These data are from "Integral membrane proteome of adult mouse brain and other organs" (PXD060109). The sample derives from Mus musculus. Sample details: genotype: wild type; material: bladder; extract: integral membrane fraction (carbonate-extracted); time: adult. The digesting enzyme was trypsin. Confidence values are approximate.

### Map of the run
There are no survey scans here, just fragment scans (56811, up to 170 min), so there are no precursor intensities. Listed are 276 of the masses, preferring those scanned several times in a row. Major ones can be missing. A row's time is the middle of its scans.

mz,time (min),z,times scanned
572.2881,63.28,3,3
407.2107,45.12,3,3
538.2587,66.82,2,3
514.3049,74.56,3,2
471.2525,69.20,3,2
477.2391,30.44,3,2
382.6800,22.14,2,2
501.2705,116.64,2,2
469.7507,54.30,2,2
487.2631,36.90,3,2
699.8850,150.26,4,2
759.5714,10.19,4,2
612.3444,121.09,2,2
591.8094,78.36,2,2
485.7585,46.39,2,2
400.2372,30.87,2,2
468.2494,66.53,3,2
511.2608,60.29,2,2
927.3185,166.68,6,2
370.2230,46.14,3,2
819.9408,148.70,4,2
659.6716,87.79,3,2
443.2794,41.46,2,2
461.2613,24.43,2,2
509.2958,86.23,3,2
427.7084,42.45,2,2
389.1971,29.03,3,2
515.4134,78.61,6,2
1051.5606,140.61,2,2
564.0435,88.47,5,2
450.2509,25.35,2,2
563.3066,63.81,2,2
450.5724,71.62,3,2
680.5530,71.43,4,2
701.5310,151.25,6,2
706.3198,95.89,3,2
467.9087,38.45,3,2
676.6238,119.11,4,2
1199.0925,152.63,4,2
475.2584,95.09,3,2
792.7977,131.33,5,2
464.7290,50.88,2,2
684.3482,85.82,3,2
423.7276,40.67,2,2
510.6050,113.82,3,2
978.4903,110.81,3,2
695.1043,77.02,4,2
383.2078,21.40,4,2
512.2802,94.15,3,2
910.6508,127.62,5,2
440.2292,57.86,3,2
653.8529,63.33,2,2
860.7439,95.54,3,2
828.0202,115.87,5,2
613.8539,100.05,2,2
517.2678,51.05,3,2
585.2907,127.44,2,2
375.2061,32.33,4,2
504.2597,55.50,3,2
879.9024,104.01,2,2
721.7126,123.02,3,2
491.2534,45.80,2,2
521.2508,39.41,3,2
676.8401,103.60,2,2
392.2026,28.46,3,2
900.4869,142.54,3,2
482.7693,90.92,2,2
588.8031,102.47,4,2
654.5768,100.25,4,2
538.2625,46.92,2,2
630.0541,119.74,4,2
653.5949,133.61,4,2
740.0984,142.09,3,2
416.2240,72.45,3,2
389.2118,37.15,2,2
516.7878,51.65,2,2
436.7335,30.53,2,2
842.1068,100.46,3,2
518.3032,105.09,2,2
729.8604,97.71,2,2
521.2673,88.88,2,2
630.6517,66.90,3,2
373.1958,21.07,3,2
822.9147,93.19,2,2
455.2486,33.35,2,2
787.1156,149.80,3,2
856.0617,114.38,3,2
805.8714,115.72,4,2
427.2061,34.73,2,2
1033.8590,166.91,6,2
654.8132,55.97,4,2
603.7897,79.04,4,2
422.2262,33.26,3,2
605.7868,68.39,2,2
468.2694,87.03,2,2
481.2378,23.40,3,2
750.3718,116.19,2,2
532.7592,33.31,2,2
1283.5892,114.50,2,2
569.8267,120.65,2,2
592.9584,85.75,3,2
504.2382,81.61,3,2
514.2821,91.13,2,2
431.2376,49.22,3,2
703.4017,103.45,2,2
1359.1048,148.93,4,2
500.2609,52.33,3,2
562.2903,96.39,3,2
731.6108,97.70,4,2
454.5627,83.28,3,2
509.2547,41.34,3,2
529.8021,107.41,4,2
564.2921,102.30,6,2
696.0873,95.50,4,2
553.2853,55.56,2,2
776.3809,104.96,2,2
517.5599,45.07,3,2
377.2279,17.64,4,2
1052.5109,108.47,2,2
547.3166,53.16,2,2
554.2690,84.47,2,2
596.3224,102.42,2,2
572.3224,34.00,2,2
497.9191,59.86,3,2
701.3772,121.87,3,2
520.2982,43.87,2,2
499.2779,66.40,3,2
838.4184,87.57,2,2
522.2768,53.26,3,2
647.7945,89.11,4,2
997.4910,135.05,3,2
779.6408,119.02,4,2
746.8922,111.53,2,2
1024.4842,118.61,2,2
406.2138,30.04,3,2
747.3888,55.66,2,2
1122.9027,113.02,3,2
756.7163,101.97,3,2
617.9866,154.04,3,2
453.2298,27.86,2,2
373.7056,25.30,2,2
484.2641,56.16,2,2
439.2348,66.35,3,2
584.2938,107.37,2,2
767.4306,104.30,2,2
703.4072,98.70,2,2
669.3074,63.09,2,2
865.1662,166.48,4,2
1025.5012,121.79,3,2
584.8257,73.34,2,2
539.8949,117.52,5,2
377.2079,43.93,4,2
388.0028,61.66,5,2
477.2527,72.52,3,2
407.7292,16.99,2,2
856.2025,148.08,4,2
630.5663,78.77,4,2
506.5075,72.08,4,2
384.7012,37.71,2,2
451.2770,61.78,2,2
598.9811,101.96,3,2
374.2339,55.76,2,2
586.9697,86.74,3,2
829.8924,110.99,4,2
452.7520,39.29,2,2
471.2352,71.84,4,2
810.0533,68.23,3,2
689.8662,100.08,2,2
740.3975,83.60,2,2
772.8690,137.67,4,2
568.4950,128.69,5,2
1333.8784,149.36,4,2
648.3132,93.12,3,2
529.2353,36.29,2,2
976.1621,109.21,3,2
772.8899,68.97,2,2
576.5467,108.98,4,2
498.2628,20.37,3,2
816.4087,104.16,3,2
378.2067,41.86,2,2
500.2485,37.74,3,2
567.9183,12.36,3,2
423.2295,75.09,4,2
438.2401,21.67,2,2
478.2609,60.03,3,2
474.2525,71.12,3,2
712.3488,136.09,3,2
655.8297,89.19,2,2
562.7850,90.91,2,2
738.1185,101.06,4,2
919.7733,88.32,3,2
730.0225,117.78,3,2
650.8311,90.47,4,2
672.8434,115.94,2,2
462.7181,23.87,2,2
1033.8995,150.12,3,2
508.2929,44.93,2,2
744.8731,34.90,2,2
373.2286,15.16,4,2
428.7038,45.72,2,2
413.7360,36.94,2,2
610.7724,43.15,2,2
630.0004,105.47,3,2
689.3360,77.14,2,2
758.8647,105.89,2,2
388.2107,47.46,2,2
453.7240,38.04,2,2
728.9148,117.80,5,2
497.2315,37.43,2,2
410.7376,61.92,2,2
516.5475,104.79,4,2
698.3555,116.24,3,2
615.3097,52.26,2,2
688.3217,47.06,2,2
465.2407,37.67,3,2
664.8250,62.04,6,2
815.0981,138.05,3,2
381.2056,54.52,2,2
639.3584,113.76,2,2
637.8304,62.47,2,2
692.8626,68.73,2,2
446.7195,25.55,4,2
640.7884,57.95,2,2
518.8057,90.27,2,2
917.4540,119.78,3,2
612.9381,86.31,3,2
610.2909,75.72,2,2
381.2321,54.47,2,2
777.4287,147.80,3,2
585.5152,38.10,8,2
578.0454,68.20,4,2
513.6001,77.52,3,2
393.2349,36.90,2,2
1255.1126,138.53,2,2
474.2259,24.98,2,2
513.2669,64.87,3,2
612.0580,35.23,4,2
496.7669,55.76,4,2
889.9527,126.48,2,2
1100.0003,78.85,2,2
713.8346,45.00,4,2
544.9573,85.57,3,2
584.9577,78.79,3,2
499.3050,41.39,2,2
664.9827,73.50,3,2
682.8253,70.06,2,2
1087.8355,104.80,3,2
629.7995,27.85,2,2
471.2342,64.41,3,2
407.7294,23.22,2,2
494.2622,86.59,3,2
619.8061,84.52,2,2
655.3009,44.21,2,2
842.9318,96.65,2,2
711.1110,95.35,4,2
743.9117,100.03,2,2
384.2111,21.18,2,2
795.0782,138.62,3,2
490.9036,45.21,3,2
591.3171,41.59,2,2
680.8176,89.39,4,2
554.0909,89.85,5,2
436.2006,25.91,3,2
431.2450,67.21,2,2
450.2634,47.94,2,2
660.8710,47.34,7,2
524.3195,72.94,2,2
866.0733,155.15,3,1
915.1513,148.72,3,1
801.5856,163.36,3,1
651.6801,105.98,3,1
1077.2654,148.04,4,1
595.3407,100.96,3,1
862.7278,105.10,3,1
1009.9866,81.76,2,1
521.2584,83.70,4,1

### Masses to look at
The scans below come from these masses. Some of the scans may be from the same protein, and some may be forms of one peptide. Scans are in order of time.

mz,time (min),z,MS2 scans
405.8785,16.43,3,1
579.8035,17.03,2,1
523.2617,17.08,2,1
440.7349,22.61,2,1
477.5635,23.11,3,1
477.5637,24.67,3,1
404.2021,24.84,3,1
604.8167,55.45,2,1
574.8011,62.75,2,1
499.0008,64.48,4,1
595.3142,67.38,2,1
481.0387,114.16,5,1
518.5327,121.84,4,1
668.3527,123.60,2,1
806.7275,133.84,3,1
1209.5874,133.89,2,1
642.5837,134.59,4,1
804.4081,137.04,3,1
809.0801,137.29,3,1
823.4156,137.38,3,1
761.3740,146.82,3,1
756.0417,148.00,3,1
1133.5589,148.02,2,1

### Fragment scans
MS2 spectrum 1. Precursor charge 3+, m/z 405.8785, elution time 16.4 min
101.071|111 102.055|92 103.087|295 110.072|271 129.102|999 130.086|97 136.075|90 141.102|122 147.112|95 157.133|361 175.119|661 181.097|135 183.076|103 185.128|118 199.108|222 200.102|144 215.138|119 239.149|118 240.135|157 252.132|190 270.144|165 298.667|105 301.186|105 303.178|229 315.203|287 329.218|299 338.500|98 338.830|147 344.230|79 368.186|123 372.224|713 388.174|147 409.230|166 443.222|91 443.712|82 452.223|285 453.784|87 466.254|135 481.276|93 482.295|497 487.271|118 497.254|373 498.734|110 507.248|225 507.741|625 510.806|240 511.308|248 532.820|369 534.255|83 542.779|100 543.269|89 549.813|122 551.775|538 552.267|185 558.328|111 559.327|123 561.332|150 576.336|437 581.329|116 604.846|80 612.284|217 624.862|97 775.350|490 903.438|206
Explained peaks: {"175.119": "y1 +R", "303.178": "y2 +Q", "497.254": "y3 +H[+57.0215]", "612.284": "y4 +D", "775.350": "y5 +Y", "388.174": "y5++", "903.438": "y6 +K", "452.223": "y6++", "551.775": "y8++ +AQ", "185.128": "b2 +LA", "443.222": "y6-H2O++", "443.712": "y6-NH3++", "507.248": "y7-H2O++", "507.741": "y7-NH3++", "543.269": "y8-NH3++", "157.133": "a2", "101.071": "Imm-Q", "110.072": "Imm-H", "136.075": "Imm-Y"}
Top candidate: LAQKYDH[+57.0215]QR, probability 0.90
From: Calponin-1 (Cnn1, Q08091)

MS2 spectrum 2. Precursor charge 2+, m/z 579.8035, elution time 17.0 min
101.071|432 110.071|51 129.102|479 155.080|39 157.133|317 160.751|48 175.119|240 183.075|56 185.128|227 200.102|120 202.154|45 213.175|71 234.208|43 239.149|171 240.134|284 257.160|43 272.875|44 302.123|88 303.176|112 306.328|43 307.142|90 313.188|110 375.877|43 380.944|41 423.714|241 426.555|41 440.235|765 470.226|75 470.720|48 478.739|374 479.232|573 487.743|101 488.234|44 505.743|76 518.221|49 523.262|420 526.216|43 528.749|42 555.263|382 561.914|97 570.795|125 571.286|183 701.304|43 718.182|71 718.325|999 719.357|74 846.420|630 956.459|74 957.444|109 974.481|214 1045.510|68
Relative to scan 1, the neutral mass is about 57.02 Da lighter. Shared peaks include that scan's b2, y1 and y2. Moved by the same mass, divided by the ion's charge: that scan's y3 to 440.235, y4 to 555.263, y5 to 718.325, y6 to 846.420, y6++ to 423.714.
Explained peaks: {"175.119": "y1 +R", "303.176": "y2 +Q", "440.235": "y3 +H", "555.263": "y4 +D", "718.325": "y5 +Y", "846.420": "y6 +K", "423.714": "y6++", "974.481": "y7 +Q", "487.743": "y7++", "1045.510": "y8 +A", "523.262": "y8++", "185.128": "b2 +LA", "313.188": "b3 +Q", "701.304": "y5-NH3", "956.459": "y7-H2O", "957.444": "y7-NH3", "478.739": "y7-H2O++", "479.232": "y7-NH3++", "157.133": "a2", "570.795": "p-H2O++", "571.286": "p-NH3++", "200.102": "internal AQ", "257.160": "internal QK", "101.071": "Imm-Q", "110.071": "Imm-H"}
Top candidate: LAQKYDHQR, probability 0.99
From: Calponin-1 (Cnn1, Q08091)

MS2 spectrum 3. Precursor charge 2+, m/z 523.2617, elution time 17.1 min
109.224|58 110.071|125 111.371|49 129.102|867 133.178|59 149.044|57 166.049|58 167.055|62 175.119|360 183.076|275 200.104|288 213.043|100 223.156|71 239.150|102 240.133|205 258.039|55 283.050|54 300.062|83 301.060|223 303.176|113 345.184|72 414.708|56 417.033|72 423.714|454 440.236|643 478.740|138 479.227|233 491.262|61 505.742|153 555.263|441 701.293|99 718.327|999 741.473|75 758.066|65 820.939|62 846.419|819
Compared with scan 2, this peptide measures about 113.08 Da lighter. Shared peaks include scan 2's y1, y2, y3, y4, y5, y6 and y6++. Moved by the same mass: that scan's b3 to 200.104 (b2 here).
Explained peaks: {"175.119": "y1 +R", "303.176": "y2 +Q", "440.236": "y3 +H", "555.263": "y4 +D", "718.327": "y5 +Y", "846.419": "y6 +K", "423.714": "y6++", "200.104": "b2 +AQ", "491.262": "b4 +KY", "701.293": "y5-NH3", "414.708": "y6-H2O++", "478.740": "y7-H2O++", "479.227": "y7-NH3++", "183.076": "b2-NH3", "110.071": "Imm-H"}
Top candidate: AQKYDHQR, probability 0.99
From: Calponin-1 (Cnn1, Q08091)

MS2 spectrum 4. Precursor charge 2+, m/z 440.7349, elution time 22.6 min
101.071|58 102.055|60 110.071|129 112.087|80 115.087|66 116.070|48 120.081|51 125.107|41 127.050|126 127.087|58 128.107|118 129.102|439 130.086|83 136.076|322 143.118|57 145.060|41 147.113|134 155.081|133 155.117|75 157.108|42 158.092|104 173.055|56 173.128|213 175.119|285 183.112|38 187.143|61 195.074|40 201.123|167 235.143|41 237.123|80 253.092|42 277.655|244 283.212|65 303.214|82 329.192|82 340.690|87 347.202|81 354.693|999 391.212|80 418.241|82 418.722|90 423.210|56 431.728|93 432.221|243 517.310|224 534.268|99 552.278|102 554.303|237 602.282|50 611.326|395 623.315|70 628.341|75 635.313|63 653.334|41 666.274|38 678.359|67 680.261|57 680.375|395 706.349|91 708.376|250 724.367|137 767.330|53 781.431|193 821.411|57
Explained peaks: {"175.119": "y1 +R", "347.202": "y3 +TA", "623.315": "y5 +FE", "724.367": "y6 +T", "534.268": "b4", "635.313": "b5 +T", "706.349": "b6 +A", "157.108": "y1-H2O", "158.092": "y1-NH3", "329.192": "y3-H2O", "678.359": "a6", "431.728": "p-H2O++", "432.221": "p-NH3++", "102.055": "Imm-E", "112.087": "Imm-R-NH3", "120.081": "Imm-F"}
Top candidate: RTFETAR, probability 0.99
From: Epsilon-sarcoglycan (Sgce, O70258)

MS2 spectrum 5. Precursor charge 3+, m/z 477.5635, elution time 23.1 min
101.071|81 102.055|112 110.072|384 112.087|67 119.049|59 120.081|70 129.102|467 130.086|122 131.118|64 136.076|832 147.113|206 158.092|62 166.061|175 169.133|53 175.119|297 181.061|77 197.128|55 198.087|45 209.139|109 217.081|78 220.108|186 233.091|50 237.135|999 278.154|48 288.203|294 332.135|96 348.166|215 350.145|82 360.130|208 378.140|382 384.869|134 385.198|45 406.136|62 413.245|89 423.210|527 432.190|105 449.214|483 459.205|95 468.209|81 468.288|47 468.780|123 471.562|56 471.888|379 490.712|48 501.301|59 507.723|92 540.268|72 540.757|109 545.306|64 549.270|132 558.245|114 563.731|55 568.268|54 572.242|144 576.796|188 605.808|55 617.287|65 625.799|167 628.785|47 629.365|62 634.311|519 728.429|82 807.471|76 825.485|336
Explained peaks: {"175.119": "y1 +R", "288.203": "y2 +L", "545.306": "y4 +QE", "576.796": "y8++", "384.869": "y8+++", "634.311": "y9++ +D", "423.210": "y9+++", "507.723": "b7++", "572.242": "b8++ +E", "628.785": "b9++ +L", "158.092": "y1-NH3", "625.799": "y9-NH3++", "563.731": "b8-NH3++", "471.562": "p-H2O+++", "471.888": "p-NH3+++", "101.071": "Imm-Q", "102.055": "Imm-E", "110.072": "Imm-H", "112.087": "Imm-R-NH3", "136.076": "Imm-Y"}
Top candidate: YDH[+57.0215]QREQELR, probability 0.55; alternatively YDHQRE[+57.0215]QELR, probability 0.15
The fragments leave the site open.
From: Calponin-1 (Cnn1, Q08091), if the peptide is right

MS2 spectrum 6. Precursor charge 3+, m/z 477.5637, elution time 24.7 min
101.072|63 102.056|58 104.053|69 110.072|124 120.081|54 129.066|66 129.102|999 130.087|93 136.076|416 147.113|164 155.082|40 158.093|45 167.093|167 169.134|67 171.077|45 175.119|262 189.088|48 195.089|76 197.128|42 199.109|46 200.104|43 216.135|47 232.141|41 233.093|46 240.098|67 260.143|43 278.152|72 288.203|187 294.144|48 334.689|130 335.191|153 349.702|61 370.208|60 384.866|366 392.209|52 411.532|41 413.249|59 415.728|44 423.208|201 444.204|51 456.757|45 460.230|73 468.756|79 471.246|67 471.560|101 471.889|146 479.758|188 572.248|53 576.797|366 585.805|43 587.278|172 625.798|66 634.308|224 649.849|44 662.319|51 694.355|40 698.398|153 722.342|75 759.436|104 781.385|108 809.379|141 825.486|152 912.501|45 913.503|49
Explained peaks: {"175.119": "y1 +R", "288.203": "y2 +L", "415.728": "y6++", "479.758": "y7++ +Q", "576.797": "y8++ +H[+57.0215]", "384.866": "y8+++", "634.308": "y9++ +D", "423.208": "y9+++", "572.248": "b8++", "158.093": "y1-NH3", "471.246": "y7-NH3++", "625.798": "y9-NH3++", "471.560": "p-H2O+++", "471.889": "p-NH3+++", "101.072": "Imm-Q", "102.056": "Imm-E", "110.072": "Imm-H", "136.076": "Imm-Y"}
Top candidate: YDH[+57.0215]QREQELR, probability 0.75
From: Calponin-1 (Cnn1, Q08091), if the peptide is right

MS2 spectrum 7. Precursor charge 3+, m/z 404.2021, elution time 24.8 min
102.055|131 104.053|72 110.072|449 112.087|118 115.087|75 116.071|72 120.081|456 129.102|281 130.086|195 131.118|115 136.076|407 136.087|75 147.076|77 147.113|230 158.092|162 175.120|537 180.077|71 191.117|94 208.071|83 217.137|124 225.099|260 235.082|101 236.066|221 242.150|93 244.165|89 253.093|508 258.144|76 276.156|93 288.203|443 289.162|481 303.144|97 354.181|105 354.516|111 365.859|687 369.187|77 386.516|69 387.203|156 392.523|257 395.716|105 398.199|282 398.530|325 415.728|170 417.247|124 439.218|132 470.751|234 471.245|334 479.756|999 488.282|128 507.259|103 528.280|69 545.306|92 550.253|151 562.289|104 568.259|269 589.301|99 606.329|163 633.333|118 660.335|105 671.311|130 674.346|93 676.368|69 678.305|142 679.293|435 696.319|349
Explained peaks: {"175.120": "y1 +R", "288.203": "y2 +L", "417.247": "y3 +E", "545.306": "y4 +Q", "674.346": "y5 +E", "415.728": "y6++ +R", "479.756": "y7++ +Q", "365.859": "y8+++ +H", "253.093": "b2 +DH", "158.092": "y1-NH3", "528.280": "y4-NH3", "470.751": "y7-H2O++", "471.245": "y7-NH3++", "235.082": "b2-H2O", "225.099": "a2", "398.199": "p-H2O+++", "398.530": "p-NH3+++", "102.055": "Imm-E", "110.072": "Imm-H", "112.087": "Imm-R-NH3"}
Top candidate: DHQREQELR, probability 0.99
From: Calponin-1 (Cnn1, Q08091)

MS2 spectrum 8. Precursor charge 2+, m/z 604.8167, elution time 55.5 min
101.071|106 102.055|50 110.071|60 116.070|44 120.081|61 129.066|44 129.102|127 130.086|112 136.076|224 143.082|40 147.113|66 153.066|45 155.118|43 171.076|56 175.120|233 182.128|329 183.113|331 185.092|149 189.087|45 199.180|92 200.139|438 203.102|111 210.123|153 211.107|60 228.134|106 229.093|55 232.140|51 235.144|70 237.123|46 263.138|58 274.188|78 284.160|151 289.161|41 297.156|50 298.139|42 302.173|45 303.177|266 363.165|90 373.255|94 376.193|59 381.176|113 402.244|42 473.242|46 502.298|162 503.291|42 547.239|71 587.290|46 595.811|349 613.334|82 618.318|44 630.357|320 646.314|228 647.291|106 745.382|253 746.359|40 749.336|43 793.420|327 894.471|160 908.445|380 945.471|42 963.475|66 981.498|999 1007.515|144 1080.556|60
Explained peaks: {"175.120": "y1 +R", "274.188": "y2 +V", "373.255": "y3 +V", "502.298": "y4 +E", "630.357": "y5 +Q", "793.420": "y6 +Y", "894.471": "y7 +T", "981.498": "y8 +S", "228.134": "b2 +QV", "613.334": "y5-NH3", "210.123": "b2-H2O", "211.107": "b2-NH3", "297.156": "b3-H2O", "298.139": "b3-NH3", "101.071": "a1", "200.139": "a2", "595.811": "p-H2O++", "171.076": "internal ST-H2O", "189.087": "internal ST", "102.055": "Imm-E", "136.076": "Imm-Y"}
Top candidate: QVSTYQEVVR, probability 0.99
From: Epsilon-sarcoglycan (Sgce, O70258)
Likely also present: TTVYVVEDQR, charge 2, m/z 605.31; its peaks: b2 203.102, b3 302.173, y2 303.177, y5 646.314, y6 745.382, y7 908.445, y8 1007.515

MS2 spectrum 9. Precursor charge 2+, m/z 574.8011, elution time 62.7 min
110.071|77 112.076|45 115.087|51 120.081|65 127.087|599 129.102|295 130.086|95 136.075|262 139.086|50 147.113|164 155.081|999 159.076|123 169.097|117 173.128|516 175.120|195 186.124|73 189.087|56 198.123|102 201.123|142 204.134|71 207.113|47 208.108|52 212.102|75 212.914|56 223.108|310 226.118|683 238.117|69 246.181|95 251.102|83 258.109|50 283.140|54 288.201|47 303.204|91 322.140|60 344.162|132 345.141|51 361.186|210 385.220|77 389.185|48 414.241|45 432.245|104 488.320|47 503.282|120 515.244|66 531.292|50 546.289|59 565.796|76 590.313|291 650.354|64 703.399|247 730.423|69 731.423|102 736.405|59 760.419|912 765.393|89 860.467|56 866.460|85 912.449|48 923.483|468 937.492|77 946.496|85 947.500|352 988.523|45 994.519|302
Explained peaks: {"147.113": "y1 +K", "246.181": "y2 +V", "432.245": "y3 +E[+57.0215]", "503.282": "y4 +A", "590.313": "y5 +S", "703.399": "y6 +L", "760.419": "y7 +G", "923.483": "y8 +Y", "994.519": "y9 +A", "546.289": "y10++ +P", "155.081": "b2 +GP", "226.118": "b3 +A", "389.185": "b4 +Y", "129.102": "y1-H2O", "130.086": "y1-NH3", "208.108": "b3-H2O", "127.087": "a2", "198.123": "a3", "361.186": "a4", "565.796": "p-H2O++", "159.076": "internal SA", "169.097": "internal PA", "173.128": "internal LS-CO", "201.123": "internal LS", "258.109": "internal AE[+57.0215]", "345.141": "internal SAE[+57.0215]", "136.075": "Imm-Y"}
Top candidate: GPAYGLSAE[+57.0215]VK, probability 0.75
From: Calponin-1 (Cnn1, Q08091), if the peptide is right

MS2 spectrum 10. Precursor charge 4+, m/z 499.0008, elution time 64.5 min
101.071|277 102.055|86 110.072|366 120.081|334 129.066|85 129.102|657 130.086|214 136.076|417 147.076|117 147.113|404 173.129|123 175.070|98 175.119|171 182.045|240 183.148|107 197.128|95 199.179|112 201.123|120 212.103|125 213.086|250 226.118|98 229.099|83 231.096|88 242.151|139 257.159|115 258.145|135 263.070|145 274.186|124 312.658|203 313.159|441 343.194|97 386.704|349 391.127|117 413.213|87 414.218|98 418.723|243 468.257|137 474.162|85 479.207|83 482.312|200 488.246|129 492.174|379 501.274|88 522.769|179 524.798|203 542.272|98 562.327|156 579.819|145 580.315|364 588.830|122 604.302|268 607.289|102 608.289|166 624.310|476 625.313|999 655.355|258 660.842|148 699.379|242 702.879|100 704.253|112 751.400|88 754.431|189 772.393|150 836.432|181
Explained peaks: {"147.113": "y1 +K", "562.327": "y5", "699.379": "y6 +H", "836.432": "y7 +H", "418.723": "y7++", "468.257": "y8++ +V", "524.798": "y9++ +L", "588.830": "y10++ +Q", "702.879": "y12++ +DI", "751.400": "y13++ +P", "501.274": "y13+++", "263.070": "b2 +DM[+15.9949]", "391.127": "b3 +Q", "492.174": "b4 +T", "704.253": "b6 +PD", "129.102": "y1-H2O", "130.086": "y1-NH3", "257.159": "y2-H2O", "258.145": "y2-NH3", "579.819": "y10-H2O++", "580.315": "y10-NH3++", "474.162": "b4-H2O", "101.071": "Imm-Q", "110.072": "Imm-H"}
Top candidate: DM[+15.9949]QTPDIQLVHHSSIQK, probability 0.99
From: Epsilon-sarcoglycan (Sgce, O70258)

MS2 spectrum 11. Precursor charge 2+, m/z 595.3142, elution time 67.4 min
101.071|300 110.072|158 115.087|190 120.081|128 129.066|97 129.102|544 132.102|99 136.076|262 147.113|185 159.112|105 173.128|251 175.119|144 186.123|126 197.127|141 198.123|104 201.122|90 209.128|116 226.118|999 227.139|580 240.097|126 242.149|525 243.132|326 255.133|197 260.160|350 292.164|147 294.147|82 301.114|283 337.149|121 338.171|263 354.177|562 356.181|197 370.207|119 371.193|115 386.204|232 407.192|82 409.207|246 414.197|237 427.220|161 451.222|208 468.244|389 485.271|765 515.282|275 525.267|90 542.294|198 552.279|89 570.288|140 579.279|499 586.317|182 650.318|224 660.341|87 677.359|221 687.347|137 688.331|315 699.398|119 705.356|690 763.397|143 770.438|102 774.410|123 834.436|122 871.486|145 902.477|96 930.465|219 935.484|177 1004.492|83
Explained peaks: {"132.102": "y1 +L", "260.160": "y2 +Q", "485.271": "y4 +PQ", "292.164": "b2 +YK", "407.192": "b3 +D", "705.356": "b6 +QGI", "930.465": "b8 +PQ", "242.149": "y2-H2O", "243.132": "y2-NH3", "370.207": "y3-H2O", "371.193": "y3-NH3", "468.244": "y4-NH3", "687.347": "b6-H2O", "688.331": "b6-NH3", "677.359": "a6", "902.477": "a8", "301.114": "internal DQG", "354.177": "internal PQQ", "414.197": "internal DQGI", "101.071": "Imm-Q", "136.076": "Imm-Y"}
Top candidate: YKDQGIPQQL, probability 0.99
From: Protein stum homolog (Stum, Q0VBF8)

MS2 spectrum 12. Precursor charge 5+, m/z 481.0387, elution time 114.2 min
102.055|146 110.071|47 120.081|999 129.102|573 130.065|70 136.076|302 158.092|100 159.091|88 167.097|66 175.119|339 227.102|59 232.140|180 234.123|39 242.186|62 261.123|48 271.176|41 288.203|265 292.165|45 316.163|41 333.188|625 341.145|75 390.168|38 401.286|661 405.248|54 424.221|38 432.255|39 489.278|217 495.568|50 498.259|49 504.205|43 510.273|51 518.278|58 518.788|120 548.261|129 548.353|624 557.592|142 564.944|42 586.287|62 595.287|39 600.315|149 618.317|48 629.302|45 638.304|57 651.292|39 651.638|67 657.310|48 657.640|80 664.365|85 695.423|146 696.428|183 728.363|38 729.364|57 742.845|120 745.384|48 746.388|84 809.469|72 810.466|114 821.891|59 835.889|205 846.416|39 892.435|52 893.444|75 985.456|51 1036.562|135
Explained peaks: {"175.119": "y1 +R", "232.140": "y2 +G", "333.188": "y3 +T", "167.097": "y3++", "432.255": "y4 +V", "489.278": "y5 +G", "618.317": "y6 +E", "742.845": "b11++", "495.568": "b11+++", "835.889": "b12++ +W", "557.592": "b12+++", "892.435": "b13++ +I", "595.287": "b13+++", "638.304": "b14+++ +E", "985.456": "b15++ +G", "657.310": "b15+++", "158.092": "y1-NH3", "316.163": "y3-NH3", "600.315": "y6-H2O", "102.055": "Imm-E", "110.071": "Imm-H", "136.076": "Imm-Y", "159.091": "Imm-W", "657.640": "b15+++ M+1"}
Top candidate: YDHQREQELREWIEGVTGR, probability 0.90
From: Calponin-1 (Cnn1, Q08091)
Likely also present: IKYPENFFLLR, charge 3, m/z 480.61; its peaks: b2 242.186, y2 288.203, y3 401.286, b3 405.248, y4 548.353, y5 695.423, b6 745.384, y6 809.469

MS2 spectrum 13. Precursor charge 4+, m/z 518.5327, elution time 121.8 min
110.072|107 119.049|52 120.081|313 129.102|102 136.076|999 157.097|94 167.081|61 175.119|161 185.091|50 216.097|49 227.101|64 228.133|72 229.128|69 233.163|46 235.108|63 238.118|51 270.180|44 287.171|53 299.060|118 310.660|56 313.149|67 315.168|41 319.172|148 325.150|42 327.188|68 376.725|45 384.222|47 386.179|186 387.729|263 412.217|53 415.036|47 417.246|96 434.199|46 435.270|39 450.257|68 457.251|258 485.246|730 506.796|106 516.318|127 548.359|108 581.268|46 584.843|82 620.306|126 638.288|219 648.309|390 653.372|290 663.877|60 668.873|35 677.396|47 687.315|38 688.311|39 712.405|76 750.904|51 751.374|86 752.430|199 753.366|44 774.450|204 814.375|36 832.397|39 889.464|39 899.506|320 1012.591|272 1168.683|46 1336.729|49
Explained peaks: {"175.119": "y1 +R", "417.246": "y3 +LE", "516.318": "y4 +V", "653.372": "y5 +H", "327.188": "y5++", "752.430": "y6 +V", "376.725": "y6++", "899.506": "y7 +F", "450.257": "y7++", "1012.591": "y8 +L", "506.796": "y8++", "1168.683": "y10 +GV", "584.843": "y10++", "663.877": "y12++ +SA", "712.405": "y13++ +P", "386.179": "b3 +DRN", "485.246": "b4 +V", "648.309": "b5 +Y", "832.397": "b7 +PS", "814.375": "b7-H2O", "457.251": "a4", "129.102": "internal GV-CO", "157.097": "internal GV", "167.081": "internal PS-H2O", "185.091": "internal PS", "216.097": "internal SAG", "228.133": "internal AGV", "270.180": "internal GVL", "313.149": "internal PSAG", "315.168": "internal SAGV", "412.217": "internal PSAGV", "110.072": "Imm-H", "120.081": "Imm-F", "136.076": "Imm-Y"}
Top candidate: DRNVYPSAGVLFVHVLER, probability 0.99
From: Epsilon-sarcoglycan (Sgce, O70258)

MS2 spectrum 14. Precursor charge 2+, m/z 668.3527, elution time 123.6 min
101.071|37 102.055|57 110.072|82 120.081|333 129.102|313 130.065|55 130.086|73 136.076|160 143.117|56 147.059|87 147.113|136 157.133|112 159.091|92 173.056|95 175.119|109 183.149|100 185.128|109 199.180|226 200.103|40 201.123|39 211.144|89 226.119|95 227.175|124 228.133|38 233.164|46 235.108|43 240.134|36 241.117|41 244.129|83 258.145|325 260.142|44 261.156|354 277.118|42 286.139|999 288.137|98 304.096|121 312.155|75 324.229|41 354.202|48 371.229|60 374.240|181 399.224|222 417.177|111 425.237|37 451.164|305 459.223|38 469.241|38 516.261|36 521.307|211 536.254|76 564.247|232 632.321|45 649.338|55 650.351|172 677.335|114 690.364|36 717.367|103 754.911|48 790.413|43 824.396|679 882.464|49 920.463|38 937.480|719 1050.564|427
Explained peaks: {"147.113": "y1 +K", "261.156": "y2 +N", "374.240": "y3 +I", "521.307": "y4 +F", "650.351": "y5 +E", "824.396": "y6 +C[+71.0371]", "937.480": "y7 +L", "469.241": "y7++", "1050.564": "y8 +I", "173.056": "b2 +DG", "286.139": "b3 +I", "399.224": "b4 +I", "129.102": "y1-H2O", "130.086": "y1-NH3", "244.129": "y2-NH3", "258.145": "a3", "371.229": "a4", "199.180": "internal II-CO", "227.175": "internal II", "228.133": "internal IN", "260.142": "internal LC[+71.0371]-CO", "277.118": "internal EF", "288.137": "internal LC[+71.0371]", "304.096": "internal C[+71.0371]E", "417.177": "internal LC[+71.0371]E", "451.164": "internal C[+71.0371]EF", "564.247": "internal LC[+71.0371]EF", "102.055": "Imm-E", "120.081": "Imm-F"}
Top candidate: DGIILC[+71.0371]EFINK, probability 0.90
From: Calponin-1 (Cnn1, Q08091)

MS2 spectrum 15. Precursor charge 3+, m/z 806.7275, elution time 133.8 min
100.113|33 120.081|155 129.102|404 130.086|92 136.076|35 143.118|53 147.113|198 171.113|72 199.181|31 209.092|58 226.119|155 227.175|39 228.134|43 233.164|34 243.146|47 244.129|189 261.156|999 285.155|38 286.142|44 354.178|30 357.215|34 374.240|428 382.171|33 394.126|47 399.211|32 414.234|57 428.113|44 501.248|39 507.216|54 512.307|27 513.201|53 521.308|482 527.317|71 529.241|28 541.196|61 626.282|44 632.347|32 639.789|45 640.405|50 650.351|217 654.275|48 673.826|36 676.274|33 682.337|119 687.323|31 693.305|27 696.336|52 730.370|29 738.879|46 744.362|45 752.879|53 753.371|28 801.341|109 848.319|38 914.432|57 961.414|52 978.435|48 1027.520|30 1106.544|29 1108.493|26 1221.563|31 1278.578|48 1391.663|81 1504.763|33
Compared with scan 14, this peptide measures about 1082.47 Da heavier. Recurring here: scan 14's y1, y2, y3, y4 and y5.
Explained peaks: {"147.113": "y1 +K", "261.156": "y2 +N", "374.240": "y3 +I", "521.308": "y4 +F", "650.351": "y5 +E", "801.341": "y6 +C[+47.9847]", "914.432": "y7 +L", "1027.520": "y8 +I", "171.113": "b2 +IG", "285.155": "b3 +N", "693.305": "b6 +NFM[+15.9949]", "978.435": "b9 +DGL", "1221.563": "b11 +KD", "1278.578": "b12 +G", "639.789": "b12++", "1391.663": "b13 +I", "696.336": "b13++", "752.879": "b14++ +I", "129.102": "y1-H2O", "130.086": "y1-NH3", "243.146": "y2-H2O", "244.129": "y2-NH3", "357.215": "y3-NH3", "382.171": "b4-NH3", "529.241": "b5-NH3", "676.274": "b6-NH3", "848.319": "b8-NH3", "961.414": "b9-NH3", "687.323": "b13-H2O++", "744.362": "b14-NH3++", "143.118": "a2", "199.181": "internal II-CO", "227.175": "internal II", "228.134": "internal IN", "286.142": "internal DGL", "394.126": "internal LC[+47.9847]E", "414.234": "internal DGLK", "428.113": "internal C[+47.9847]EF", "507.216": "internal ILC[+47.9847]E", "541.196": "internal LC[+47.9847]EF", "120.081": "Imm-F"}
Top candidate: IGNNFM[+15.9949]DGLKDGIILC[+47.9847]EFINK, probability 0.90
From: Calponin-1 (Cnn1, Q08091)

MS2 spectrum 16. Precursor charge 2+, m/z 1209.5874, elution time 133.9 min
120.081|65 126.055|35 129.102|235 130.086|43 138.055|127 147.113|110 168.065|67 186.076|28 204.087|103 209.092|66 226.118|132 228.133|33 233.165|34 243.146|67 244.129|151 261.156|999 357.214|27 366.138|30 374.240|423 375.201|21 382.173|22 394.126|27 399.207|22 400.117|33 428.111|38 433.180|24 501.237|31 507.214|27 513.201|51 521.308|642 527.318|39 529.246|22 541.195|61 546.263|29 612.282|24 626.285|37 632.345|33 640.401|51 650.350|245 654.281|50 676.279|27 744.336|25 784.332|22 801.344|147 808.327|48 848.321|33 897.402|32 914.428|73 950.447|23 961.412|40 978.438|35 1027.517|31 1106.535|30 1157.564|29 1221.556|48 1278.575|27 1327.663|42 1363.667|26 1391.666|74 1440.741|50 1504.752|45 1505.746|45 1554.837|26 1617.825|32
The same neutral mass as scan 15, in a different charge state and at about the same time. Recurring here: that scan's y1, y2, y3, y4, y5, y6, y7 and y8.
Explained peaks: {"147.113": "y1 +K", "261.156": "y2 +N", "374.240": "y3 +I", "521.308": "y4 +F", "650.350": "y5 +E", "801.344": "y6 +C[+47.9847]", "914.428": "y7 +L", "1027.517": "y8 +I", "1440.741": "y12", "546.263": "b5", "808.327": "b7 +M[+15.9949]D", "978.438": "b9 +GL", "1106.535": "b10 +K", "1221.556": "b11 +D", "1278.575": "b12 +G", "1391.666": "b13 +I", "1504.752": "b14 +I", "1617.825": "b15 +L", "129.102": "y1-H2O", "130.086": "y1-NH3", "243.146": "y2-H2O", "244.129": "y2-NH3", "357.214": "y3-NH3", "632.345": "y5-H2O", "897.402": "y7-NH3", "382.173": "b4-NH3", "529.246": "b5-NH3", "676.279": "b6-NH3", "744.336": "b7-CH4SO", "848.321": "b8-NH3", "961.412": "b9-NH3", "1157.564": "b11-CH4SO", "1327.663": "b13-CH4SO", "1363.667": "a13", "228.133": "internal IN", "375.201": "internal FIN", "394.126": "internal LC[+47.9847]E", "428.111": "internal C[+47.9847]EF", "433.180": "internal GNNF", "507.214": "internal ILC[+47.9847]E", "541.195": "internal LC[+47.9847]EF", "120.081": "Imm-F", "1505.746": "b14 M+1"}
Top candidate: IGNNFM[+15.9949]DGLKDGIILC[+47.9847]EFINK, probability 0.90
From: Calponin-1 (Cnn1, Q08091)

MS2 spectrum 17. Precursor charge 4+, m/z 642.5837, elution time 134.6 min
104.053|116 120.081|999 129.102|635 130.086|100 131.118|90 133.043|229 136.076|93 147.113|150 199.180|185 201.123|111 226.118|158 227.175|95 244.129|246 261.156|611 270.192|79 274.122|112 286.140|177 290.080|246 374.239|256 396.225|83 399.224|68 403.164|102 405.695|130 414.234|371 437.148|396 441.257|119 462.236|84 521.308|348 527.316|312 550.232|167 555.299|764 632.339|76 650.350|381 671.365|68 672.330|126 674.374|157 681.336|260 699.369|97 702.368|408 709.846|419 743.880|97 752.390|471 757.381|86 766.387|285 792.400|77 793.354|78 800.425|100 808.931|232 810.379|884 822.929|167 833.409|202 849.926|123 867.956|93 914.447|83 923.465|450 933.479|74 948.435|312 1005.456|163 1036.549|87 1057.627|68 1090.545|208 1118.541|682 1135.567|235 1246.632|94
Compared with scan 14, the neutral mass is about 1231.61 Da heavier. Recurring here: scan 14's y1, y2, y3, y4 and y5.
Explained peaks: {"147.113": "y1 +K", "261.156": "y2 +N", "374.239": "y3 +I", "521.308": "y4 +F", "650.350": "y5 +E", "810.379": "y6 +C[+57.0215]", "405.695": "y6++", "923.465": "y7 +L", "462.236": "y7++", "1036.549": "y8 +I", "867.956": "y15++", "933.479": "y16++ +M", "270.192": "b2 +RI", "441.257": "b4 +GN", "555.299": "b5 +N", "702.368": "b6 +F", "833.409": "b7 +M", "948.435": "b8 +D", "1005.456": "b9 +G", "1118.541": "b10 +L", "1246.632": "b11 +K", "681.336": "b12++ +D", "709.846": "b13++ +G", "766.387": "b14++ +I", "822.929": "b15++ +I", "129.102": "y1-H2O", "130.086": "y1-NH3", "244.129": "y2-NH3", "632.339": "y5-H2O", "793.354": "y6-NH3", "672.330": "b12-H2O++", "757.381": "b14-H2O++", "674.374": "a6", "1090.545": "a10", "199.180": "internal II-CO", "227.175": "internal II", "274.122": "internal LC[+57.0215]", "286.140": "internal DGL", "290.080": "internal C[+57.0215]E", "399.224": "internal DGII", "403.164": "internal LC[+57.0215]E", "414.234": "internal DGLK", "437.148": "internal C[+57.0215]EF", "550.232": "internal LC[+57.0215]EF", "104.053": "Imm-M", "120.081": "Imm-F", "133.043": "Imm-C(cam)"}
Top candidate: RIGNNFMDGLKDGIILC[+57.0215]EFINK, probability 0.99
From: Calponin-1 (Cnn1, Q08091)

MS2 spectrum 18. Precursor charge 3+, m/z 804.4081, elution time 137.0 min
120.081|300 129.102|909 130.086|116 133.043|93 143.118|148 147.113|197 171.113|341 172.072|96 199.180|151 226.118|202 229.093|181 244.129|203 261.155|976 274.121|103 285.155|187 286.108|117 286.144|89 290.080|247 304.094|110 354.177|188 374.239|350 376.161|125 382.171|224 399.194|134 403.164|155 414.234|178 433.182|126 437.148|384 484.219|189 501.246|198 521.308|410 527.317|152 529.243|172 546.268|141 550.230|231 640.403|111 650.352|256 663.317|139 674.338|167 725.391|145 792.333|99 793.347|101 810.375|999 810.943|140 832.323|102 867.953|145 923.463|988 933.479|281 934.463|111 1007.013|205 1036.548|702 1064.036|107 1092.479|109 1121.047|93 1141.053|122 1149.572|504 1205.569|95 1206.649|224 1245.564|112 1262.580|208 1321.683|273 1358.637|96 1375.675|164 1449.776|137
Compared with scan 17, the neutral mass is about 156.10 Da lighter. Recurring here: that scan's y3, y4, y5, y6, y7, y8, y15++ and y16++. Shifted by that mass: scan 17's b4 to 285.155 (b3 here), b5 to 399.194 (b4 here), b6 to 546.268 (b5 here), b8 to 792.333 (b7 here).
Explained peaks: {"147.113": "y1 +K", "261.155": "y2 +N", "374.239": "y3 +I", "521.308": "y4 +F", "650.352": "y5 +E", "810.375": "y6 +C[+57.0215]", "923.463": "y7 +L", "1036.548": "y8 +I", "1206.649": "y10 +GI", "1321.683": "y11 +D", "1449.776": "y12 +K", "725.391": "y12++", "867.953": "y15++ +DGL", "933.479": "y16++ +M", "1007.013": "y17++ +F", "1064.036": "y18++ +N", "1121.047": "y19++ +N", "1149.572": "y20++ +G", "171.113": "b2 +IG", "285.155": "b3 +N", "399.194": "b4 +N", "546.268": "b5 +F", "792.333": "b7 +MD", "1205.569": "b11", "1262.580": "b12 +G", "1375.675": "b13 +I", "129.102": "y1-H2O", "130.086": "y1-NH3", "244.129": "y2-NH3", "793.347": "y6-NH3", "1141.053": "y20-NH3++", "382.171": "b4-NH3", "529.243": "b5-NH3", "832.323": "b8-NH3", "1245.564": "b12-NH3", "1358.637": "b13-NH3", "143.118": "a2", "172.072": "internal GN", "229.093": "internal NN", "274.121": "internal LC[+57.0215]", "290.080": "internal C[+57.0215]E", "304.094": "internal MDG", "376.161": "internal NNF", "403.164": "internal LC[+57.0215]E", "414.234": "internal DGLK", "433.182": "internal GNNF", "437.148": "internal C[+57.0215]EF", "550.230": "internal LC[+57.0215]EF", "120.081": "Imm-F", "133.043": "Imm-C(cam)"}
Top candidate: IGNNFMDGLKDGIILC[+57.0215]EFINK, probability 0.99
From: Calponin-1 (Cnn1, Q08091)

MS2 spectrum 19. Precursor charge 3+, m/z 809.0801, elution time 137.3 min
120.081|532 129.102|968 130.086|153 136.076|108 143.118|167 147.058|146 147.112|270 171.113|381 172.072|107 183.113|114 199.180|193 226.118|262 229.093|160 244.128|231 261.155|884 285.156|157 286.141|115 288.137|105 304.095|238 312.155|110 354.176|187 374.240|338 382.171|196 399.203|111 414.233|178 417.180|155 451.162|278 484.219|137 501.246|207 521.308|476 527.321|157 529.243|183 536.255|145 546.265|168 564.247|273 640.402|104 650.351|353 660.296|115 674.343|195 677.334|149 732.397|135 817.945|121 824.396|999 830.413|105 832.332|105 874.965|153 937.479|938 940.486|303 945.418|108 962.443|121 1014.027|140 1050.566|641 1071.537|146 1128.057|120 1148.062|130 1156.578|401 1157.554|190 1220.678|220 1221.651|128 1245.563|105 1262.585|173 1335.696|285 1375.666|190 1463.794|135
Against scan 18, this peptide measures about 14.02 Da heavier. Recurring here: that scan's b5, b12, b13, y1, y2, y3, y4 and y5. Moved by the same mass: scan 18's y6 to 824.396, y7 to 937.479, y8 to 1050.566, y10 to 1220.678, y11 to 1335.696.
Explained peaks: {"147.112": "y1 +K", "261.155": "y2 +N", "374.240": "y3 +I", "521.308": "y4 +F", "650.351": "y5 +E", "824.396": "y6 +C[+71.0371]", "937.479": "y7 +L", "1050.566": "y8 +I", "1220.678": "y10 +GI", "1335.696": "y11 +D", "1463.794": "y12 +K", "732.397": "y12++", "874.965": "y15++ +DGL", "940.486": "y16++ +M", "1014.027": "y17++ +F", "1128.057": "y19++ +NN", "1156.578": "y20++ +G", "171.113": "b2 +IG", "285.156": "b3 +N", "399.203": "b4 +N", "546.265": "b5 +F", "962.443": "b9", "1262.585": "b12 +KDG", "1375.666": "b13 +I", "129.102": "y1-H2O", "130.086": "y1-NH3", "244.128": "y2-NH3", "1148.062": "y20-NH3++", "382.171": "b4-NH3", "529.243": "b5-NH3", "832.332": "b8-NH3", "945.418": "b9-NH3", "1245.563": "b12-NH3", "143.118": "a2", "172.072": "internal GN", "229.093": "internal NN", "286.141": "internal DGL", "288.137": "internal LC[+71.0371]", "304.095": "internal C[+71.0371]E", "414.233": "internal DGLK", "417.180": "internal LC[+71.0371]E", "451.162": "internal C[+71.0371]EF", "564.247": "internal LC[+71.0371]EF", "120.081": "Imm-F"}
Top candidate: IGNNFMDGLKDGIILC[+71.0371]EFINK, probability 0.90
From: Calponin-1 (Cnn1, Q08091)

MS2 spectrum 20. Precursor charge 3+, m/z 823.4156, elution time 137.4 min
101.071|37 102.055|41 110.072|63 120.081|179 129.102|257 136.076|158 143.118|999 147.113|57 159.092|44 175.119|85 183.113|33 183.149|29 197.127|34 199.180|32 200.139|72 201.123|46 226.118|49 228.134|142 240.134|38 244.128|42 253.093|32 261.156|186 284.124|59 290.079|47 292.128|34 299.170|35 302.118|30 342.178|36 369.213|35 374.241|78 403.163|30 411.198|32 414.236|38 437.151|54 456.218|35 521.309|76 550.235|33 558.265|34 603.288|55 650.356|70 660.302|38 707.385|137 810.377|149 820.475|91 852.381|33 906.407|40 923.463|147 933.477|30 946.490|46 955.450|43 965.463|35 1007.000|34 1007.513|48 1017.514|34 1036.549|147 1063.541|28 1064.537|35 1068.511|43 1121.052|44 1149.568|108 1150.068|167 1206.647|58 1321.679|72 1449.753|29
Compared with scan 18, this peptide measures about 57.02 Da heavier. Shared peaks include that scan's y8, y10, y11, y12, y16++, y17++, y19++ and y20++. Moved by the same mass: scan 18's b2 to 228.134, b3 to 342.178, b4 to 456.218, b5 to 603.288.
Explained peaks: {"147.113": "y1 +K", "261.156": "y2 +N", "374.241": "y3 +I", "521.309": "y4 +F", "650.356": "y5 +E", "810.377": "y6 +C[+57.0215]", "923.463": "y7 +L", "1036.549": "y8 +I", "1206.647": "y10 +GI", "1321.679": "y11 +D", "1449.753": "y12 +K", "933.477": "y16++", "1007.000": "y17++ +F", "1121.052": "y19++ +NN", "1149.568": "y20++ +G", "228.134": "b2 +[+57.0215]-IG", "342.178": "b3 +N", "456.218": "b4 +N", "603.288": "b5 +F", "660.302": "b12++", "129.102": "y1-H2O", "244.128": "y2-NH3", "965.463": "b17-H2O++", "143.118": "a1", "200.139": "a2", "290.079": "internal C[+57.0215]E", "403.163": "internal LC[+57.0215]E", "414.236": "internal DGLK", "437.151": "internal C[+57.0215]EF", "550.235": "internal LC[+57.0215]EF", "102.055": "Imm-E", "120.081": "Imm-F", "1150.068": "y20++ M+1"}
Top candidate: [+57.0215]-IGNNFMDGLKDGIILC[+57.0215]EFINK, probability 0.85
From: Calponin-1 (Cnn1, Q08091)

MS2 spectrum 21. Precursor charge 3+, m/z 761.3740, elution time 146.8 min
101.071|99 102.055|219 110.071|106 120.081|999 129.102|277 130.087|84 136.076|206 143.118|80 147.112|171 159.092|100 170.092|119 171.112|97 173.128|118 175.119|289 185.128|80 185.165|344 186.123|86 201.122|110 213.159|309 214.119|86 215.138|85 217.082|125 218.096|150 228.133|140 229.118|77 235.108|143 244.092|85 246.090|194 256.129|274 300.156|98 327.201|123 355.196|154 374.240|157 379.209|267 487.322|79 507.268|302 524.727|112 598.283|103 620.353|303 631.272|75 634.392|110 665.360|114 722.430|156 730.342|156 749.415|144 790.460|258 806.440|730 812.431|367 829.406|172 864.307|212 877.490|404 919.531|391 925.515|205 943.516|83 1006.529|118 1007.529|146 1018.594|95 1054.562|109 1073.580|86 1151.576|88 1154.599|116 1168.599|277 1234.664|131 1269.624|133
Explained peaks: {"147.112": "y1 +K", "374.240": "y4 +GAV", "487.322": "y5 +L", "634.392": "y6 +F", "749.415": "y7 +D", "806.440": "y8 +G", "919.531": "y9 +L", "1018.594": "y10 +V", "1234.664": "y12 +SE", "246.090": "b2 +NM", "129.102": "y1-H2O", "130.087": "y1-NH3", "218.096": "a2", "228.133": "internal GAV", "102.055": "Imm-E", "120.081": "Imm-F"}
Top candidate: NMNVEEM[+15.9949]LASEVLGDFLGAVK, probability 0.95
From: Epsilon-sarcoglycan (Sgce, O70258)

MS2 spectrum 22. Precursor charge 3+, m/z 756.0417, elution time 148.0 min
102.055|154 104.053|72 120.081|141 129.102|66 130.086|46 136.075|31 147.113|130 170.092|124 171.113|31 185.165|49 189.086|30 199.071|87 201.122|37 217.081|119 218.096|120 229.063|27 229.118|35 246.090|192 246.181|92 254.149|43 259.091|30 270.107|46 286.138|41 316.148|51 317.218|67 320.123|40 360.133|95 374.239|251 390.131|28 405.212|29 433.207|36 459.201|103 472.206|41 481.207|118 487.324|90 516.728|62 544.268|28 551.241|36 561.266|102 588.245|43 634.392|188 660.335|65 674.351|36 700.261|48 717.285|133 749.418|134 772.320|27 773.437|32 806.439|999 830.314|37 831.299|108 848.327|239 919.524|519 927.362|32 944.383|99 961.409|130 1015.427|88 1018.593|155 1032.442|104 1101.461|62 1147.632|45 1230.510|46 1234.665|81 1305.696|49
Relative to scan 21, this peptide measures about 16.00 Da lighter. Shared peaks include scan 21's y4, y5, y6, y7, y8, y9, y10 and y12.
Explained peaks: {"147.113": "y1 +K", "246.181": "y2 +V", "317.218": "y3 +A", "374.239": "y4 +G", "487.324": "y5 +L", "634.392": "y6 +F", "749.418": "y7 +D", "806.439": "y8 +G", "919.524": "y9 +L", "1018.593": "y10 +V", "1147.632": "y11 +E", "1234.665": "y12 +S", "1305.696": "y13 +A", "246.090": "b2 +NM", "360.133": "b3 +N", "459.201": "b4 +V", "588.245": "b5 +E", "717.285": "b6 +E", "848.327": "b7 +M", "961.409": "b8 +L", "1032.442": "b9 +A", "129.102": "y1-H2O", "130.086": "y1-NH3", "229.063": "b2-NH3", "700.261": "b6-NH3", "830.314": "b7-H2O", "831.299": "b7-NH3", "944.383": "b8-NH3", "1015.427": "b9-NH3", "1101.461": "b10-H2O", "1230.510": "b11-H2O", "218.096": "a2", "171.113": "internal LG", "189.086": "internal SE-CO", "199.071": "internal SE-H2O", "201.122": "internal VE-CO", "217.081": "internal SE", "229.118": "internal VE", "259.091": "internal EE", "286.138": "internal LGD", "316.148": "internal SEV", "320.123": "internal GDF", "390.131": "internal EEM", "433.207": "internal LGDF", "472.206": "internal NVEE", "102.055": "Imm-E", "104.053": "Imm-M", "120.081": "Imm-F"}
Top candidate: NMNVEEMLASEVLGDFLGAVK, probability 0.99
From: Epsilon-sarcoglycan (Sgce, O70258)

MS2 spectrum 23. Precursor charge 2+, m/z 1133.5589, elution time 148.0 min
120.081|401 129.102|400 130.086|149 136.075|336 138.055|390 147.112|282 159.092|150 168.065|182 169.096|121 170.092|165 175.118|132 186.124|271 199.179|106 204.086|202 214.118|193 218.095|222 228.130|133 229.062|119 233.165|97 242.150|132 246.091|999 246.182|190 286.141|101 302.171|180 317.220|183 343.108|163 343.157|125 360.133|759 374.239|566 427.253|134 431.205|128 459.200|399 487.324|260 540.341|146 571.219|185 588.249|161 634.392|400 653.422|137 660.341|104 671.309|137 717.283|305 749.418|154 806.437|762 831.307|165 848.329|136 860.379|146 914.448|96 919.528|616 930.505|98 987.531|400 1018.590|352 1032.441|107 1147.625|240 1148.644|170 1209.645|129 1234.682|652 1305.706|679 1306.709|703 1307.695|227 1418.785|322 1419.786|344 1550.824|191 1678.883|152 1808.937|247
The same neutral mass as scan 22, at another charge and at about the same time. Shared peaks include that scan's y6, y7, y8, y9, y10, y11, y12 and y13.
Explained peaks: {"147.112": "y1 +K", "246.182": "y2 +V", "317.220": "y3 +A", "374.239": "y4 +G", "487.324": "y5 +L", "634.392": "y6 +F", "749.418": "y7 +D", "806.437": "y8 +G", "919.528": "y9 +L", "1018.590": "y10 +V", "1147.625": "y11 +E", "1234.682": "y12 +S", "1305.706": "y13 +A", "1418.785": "y14 +L", "1678.883": "y16 +EM", "246.091": "b2 +NM", "360.133": "b3 +N", "459.200": "b4 +V", "588.249": "b5 +E", "717.283": "b6 +E", "848.329": "b7 +M", "1032.441": "b9 +LA", "129.102": "y1-H2O", "130.086": "y1-NH3", "229.062": "b2-NH3", "343.108": "b3-NH3", "571.219": "b5-NH3", "831.307": "b7-NH3", "218.095": "a2", "431.205": "a4", "186.124": "internal NV-CO", "214.118": "internal NV", "242.150": "internal LGA", "286.141": "internal LGD", "120.081": "Imm-F", "1306.709": "y13 M+1", "1419.786": "y14 M+1"}
Top candidate: NMNVEEMLASEVLGDFLGAVK, probability 0.99
From: Epsilon-sarcoglycan (Sgce, O70258)

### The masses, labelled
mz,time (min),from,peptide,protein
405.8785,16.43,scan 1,LAQKYDH[+57.0215]QR,Cnn1
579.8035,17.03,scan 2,LAQKYDHQR,Cnn1
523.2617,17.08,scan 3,AQKYDHQR,Cnn1
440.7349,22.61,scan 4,RTFETAR,Sgce
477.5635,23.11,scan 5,YDH[+57.0215]QREQELR (uncertain),"Cnn1, if the peptide is right"
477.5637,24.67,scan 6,YDH[+57.0215]QREQELR (uncertain),"Cnn1, if the peptide is right"
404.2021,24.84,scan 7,DHQREQELR,Cnn1
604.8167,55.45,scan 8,QVSTYQEVVR,Sgce
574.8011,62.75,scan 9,GPAYGLSAE[+57.0215]VK (uncertain),"Cnn1, if the peptide is right"
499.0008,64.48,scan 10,DM[+15.9949]QTPDIQLVHHSSIQK,Sgce
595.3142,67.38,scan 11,YKDQGIPQQL,Stum
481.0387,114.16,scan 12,YDHQREQELREWIEGVTGR,Cnn1
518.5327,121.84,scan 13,DRNVYPSAGVLFVHVLER,Sgce
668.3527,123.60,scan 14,DGIILC[+71.0371]EFINK,Cnn1
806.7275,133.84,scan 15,IGNNFM[+15.9949]DGLKDGIILC[+47.9847]EFINK,Cnn1
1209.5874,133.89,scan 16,IGNNFM[+15.9949]DGLKDGIILC[+47.9847]EFINK,Cnn1
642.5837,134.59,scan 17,RIGNNFMDGLKDGIILC[+57.0215]EFINK,Cnn1
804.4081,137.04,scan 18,IGNNFMDGLKDGIILC[+57.0215]EFINK,Cnn1
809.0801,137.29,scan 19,IGNNFMDGLKDGIILC[+71.0371]EFINK,Cnn1
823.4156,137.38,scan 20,[+57.0215]-IGNNFMDGLKDGIILC[+57.0215]EFINK,Cnn1
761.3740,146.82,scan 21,NMNVEEM[+15.9949]LASEVLGDFLGAVK,Sgce
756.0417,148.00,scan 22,NMNVEEMLASEVLGDFLGAVK,Sgce
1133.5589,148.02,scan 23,NMNVEEMLASEVLGDFLGAVK,Sgce

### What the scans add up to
- Scans 1, 2, 3, 7, 12, 14, 15, 16, 17, 18, 19 and 20: 7 peptides of Calponin-1 (Cnn1, Q08091). These scans cover residues 22-66 of its 297 residues. Scans 5, 6 and 9 may belong here too.
- Scans 4, 8, 10, 13, 21, 22 and 23: 5 peptides of Epsilon-sarcoglycan (Sgce, O70258). These scans cover residues 47-64, 137-143, 168-188, 281-290 and 350-366 of its 437 residues.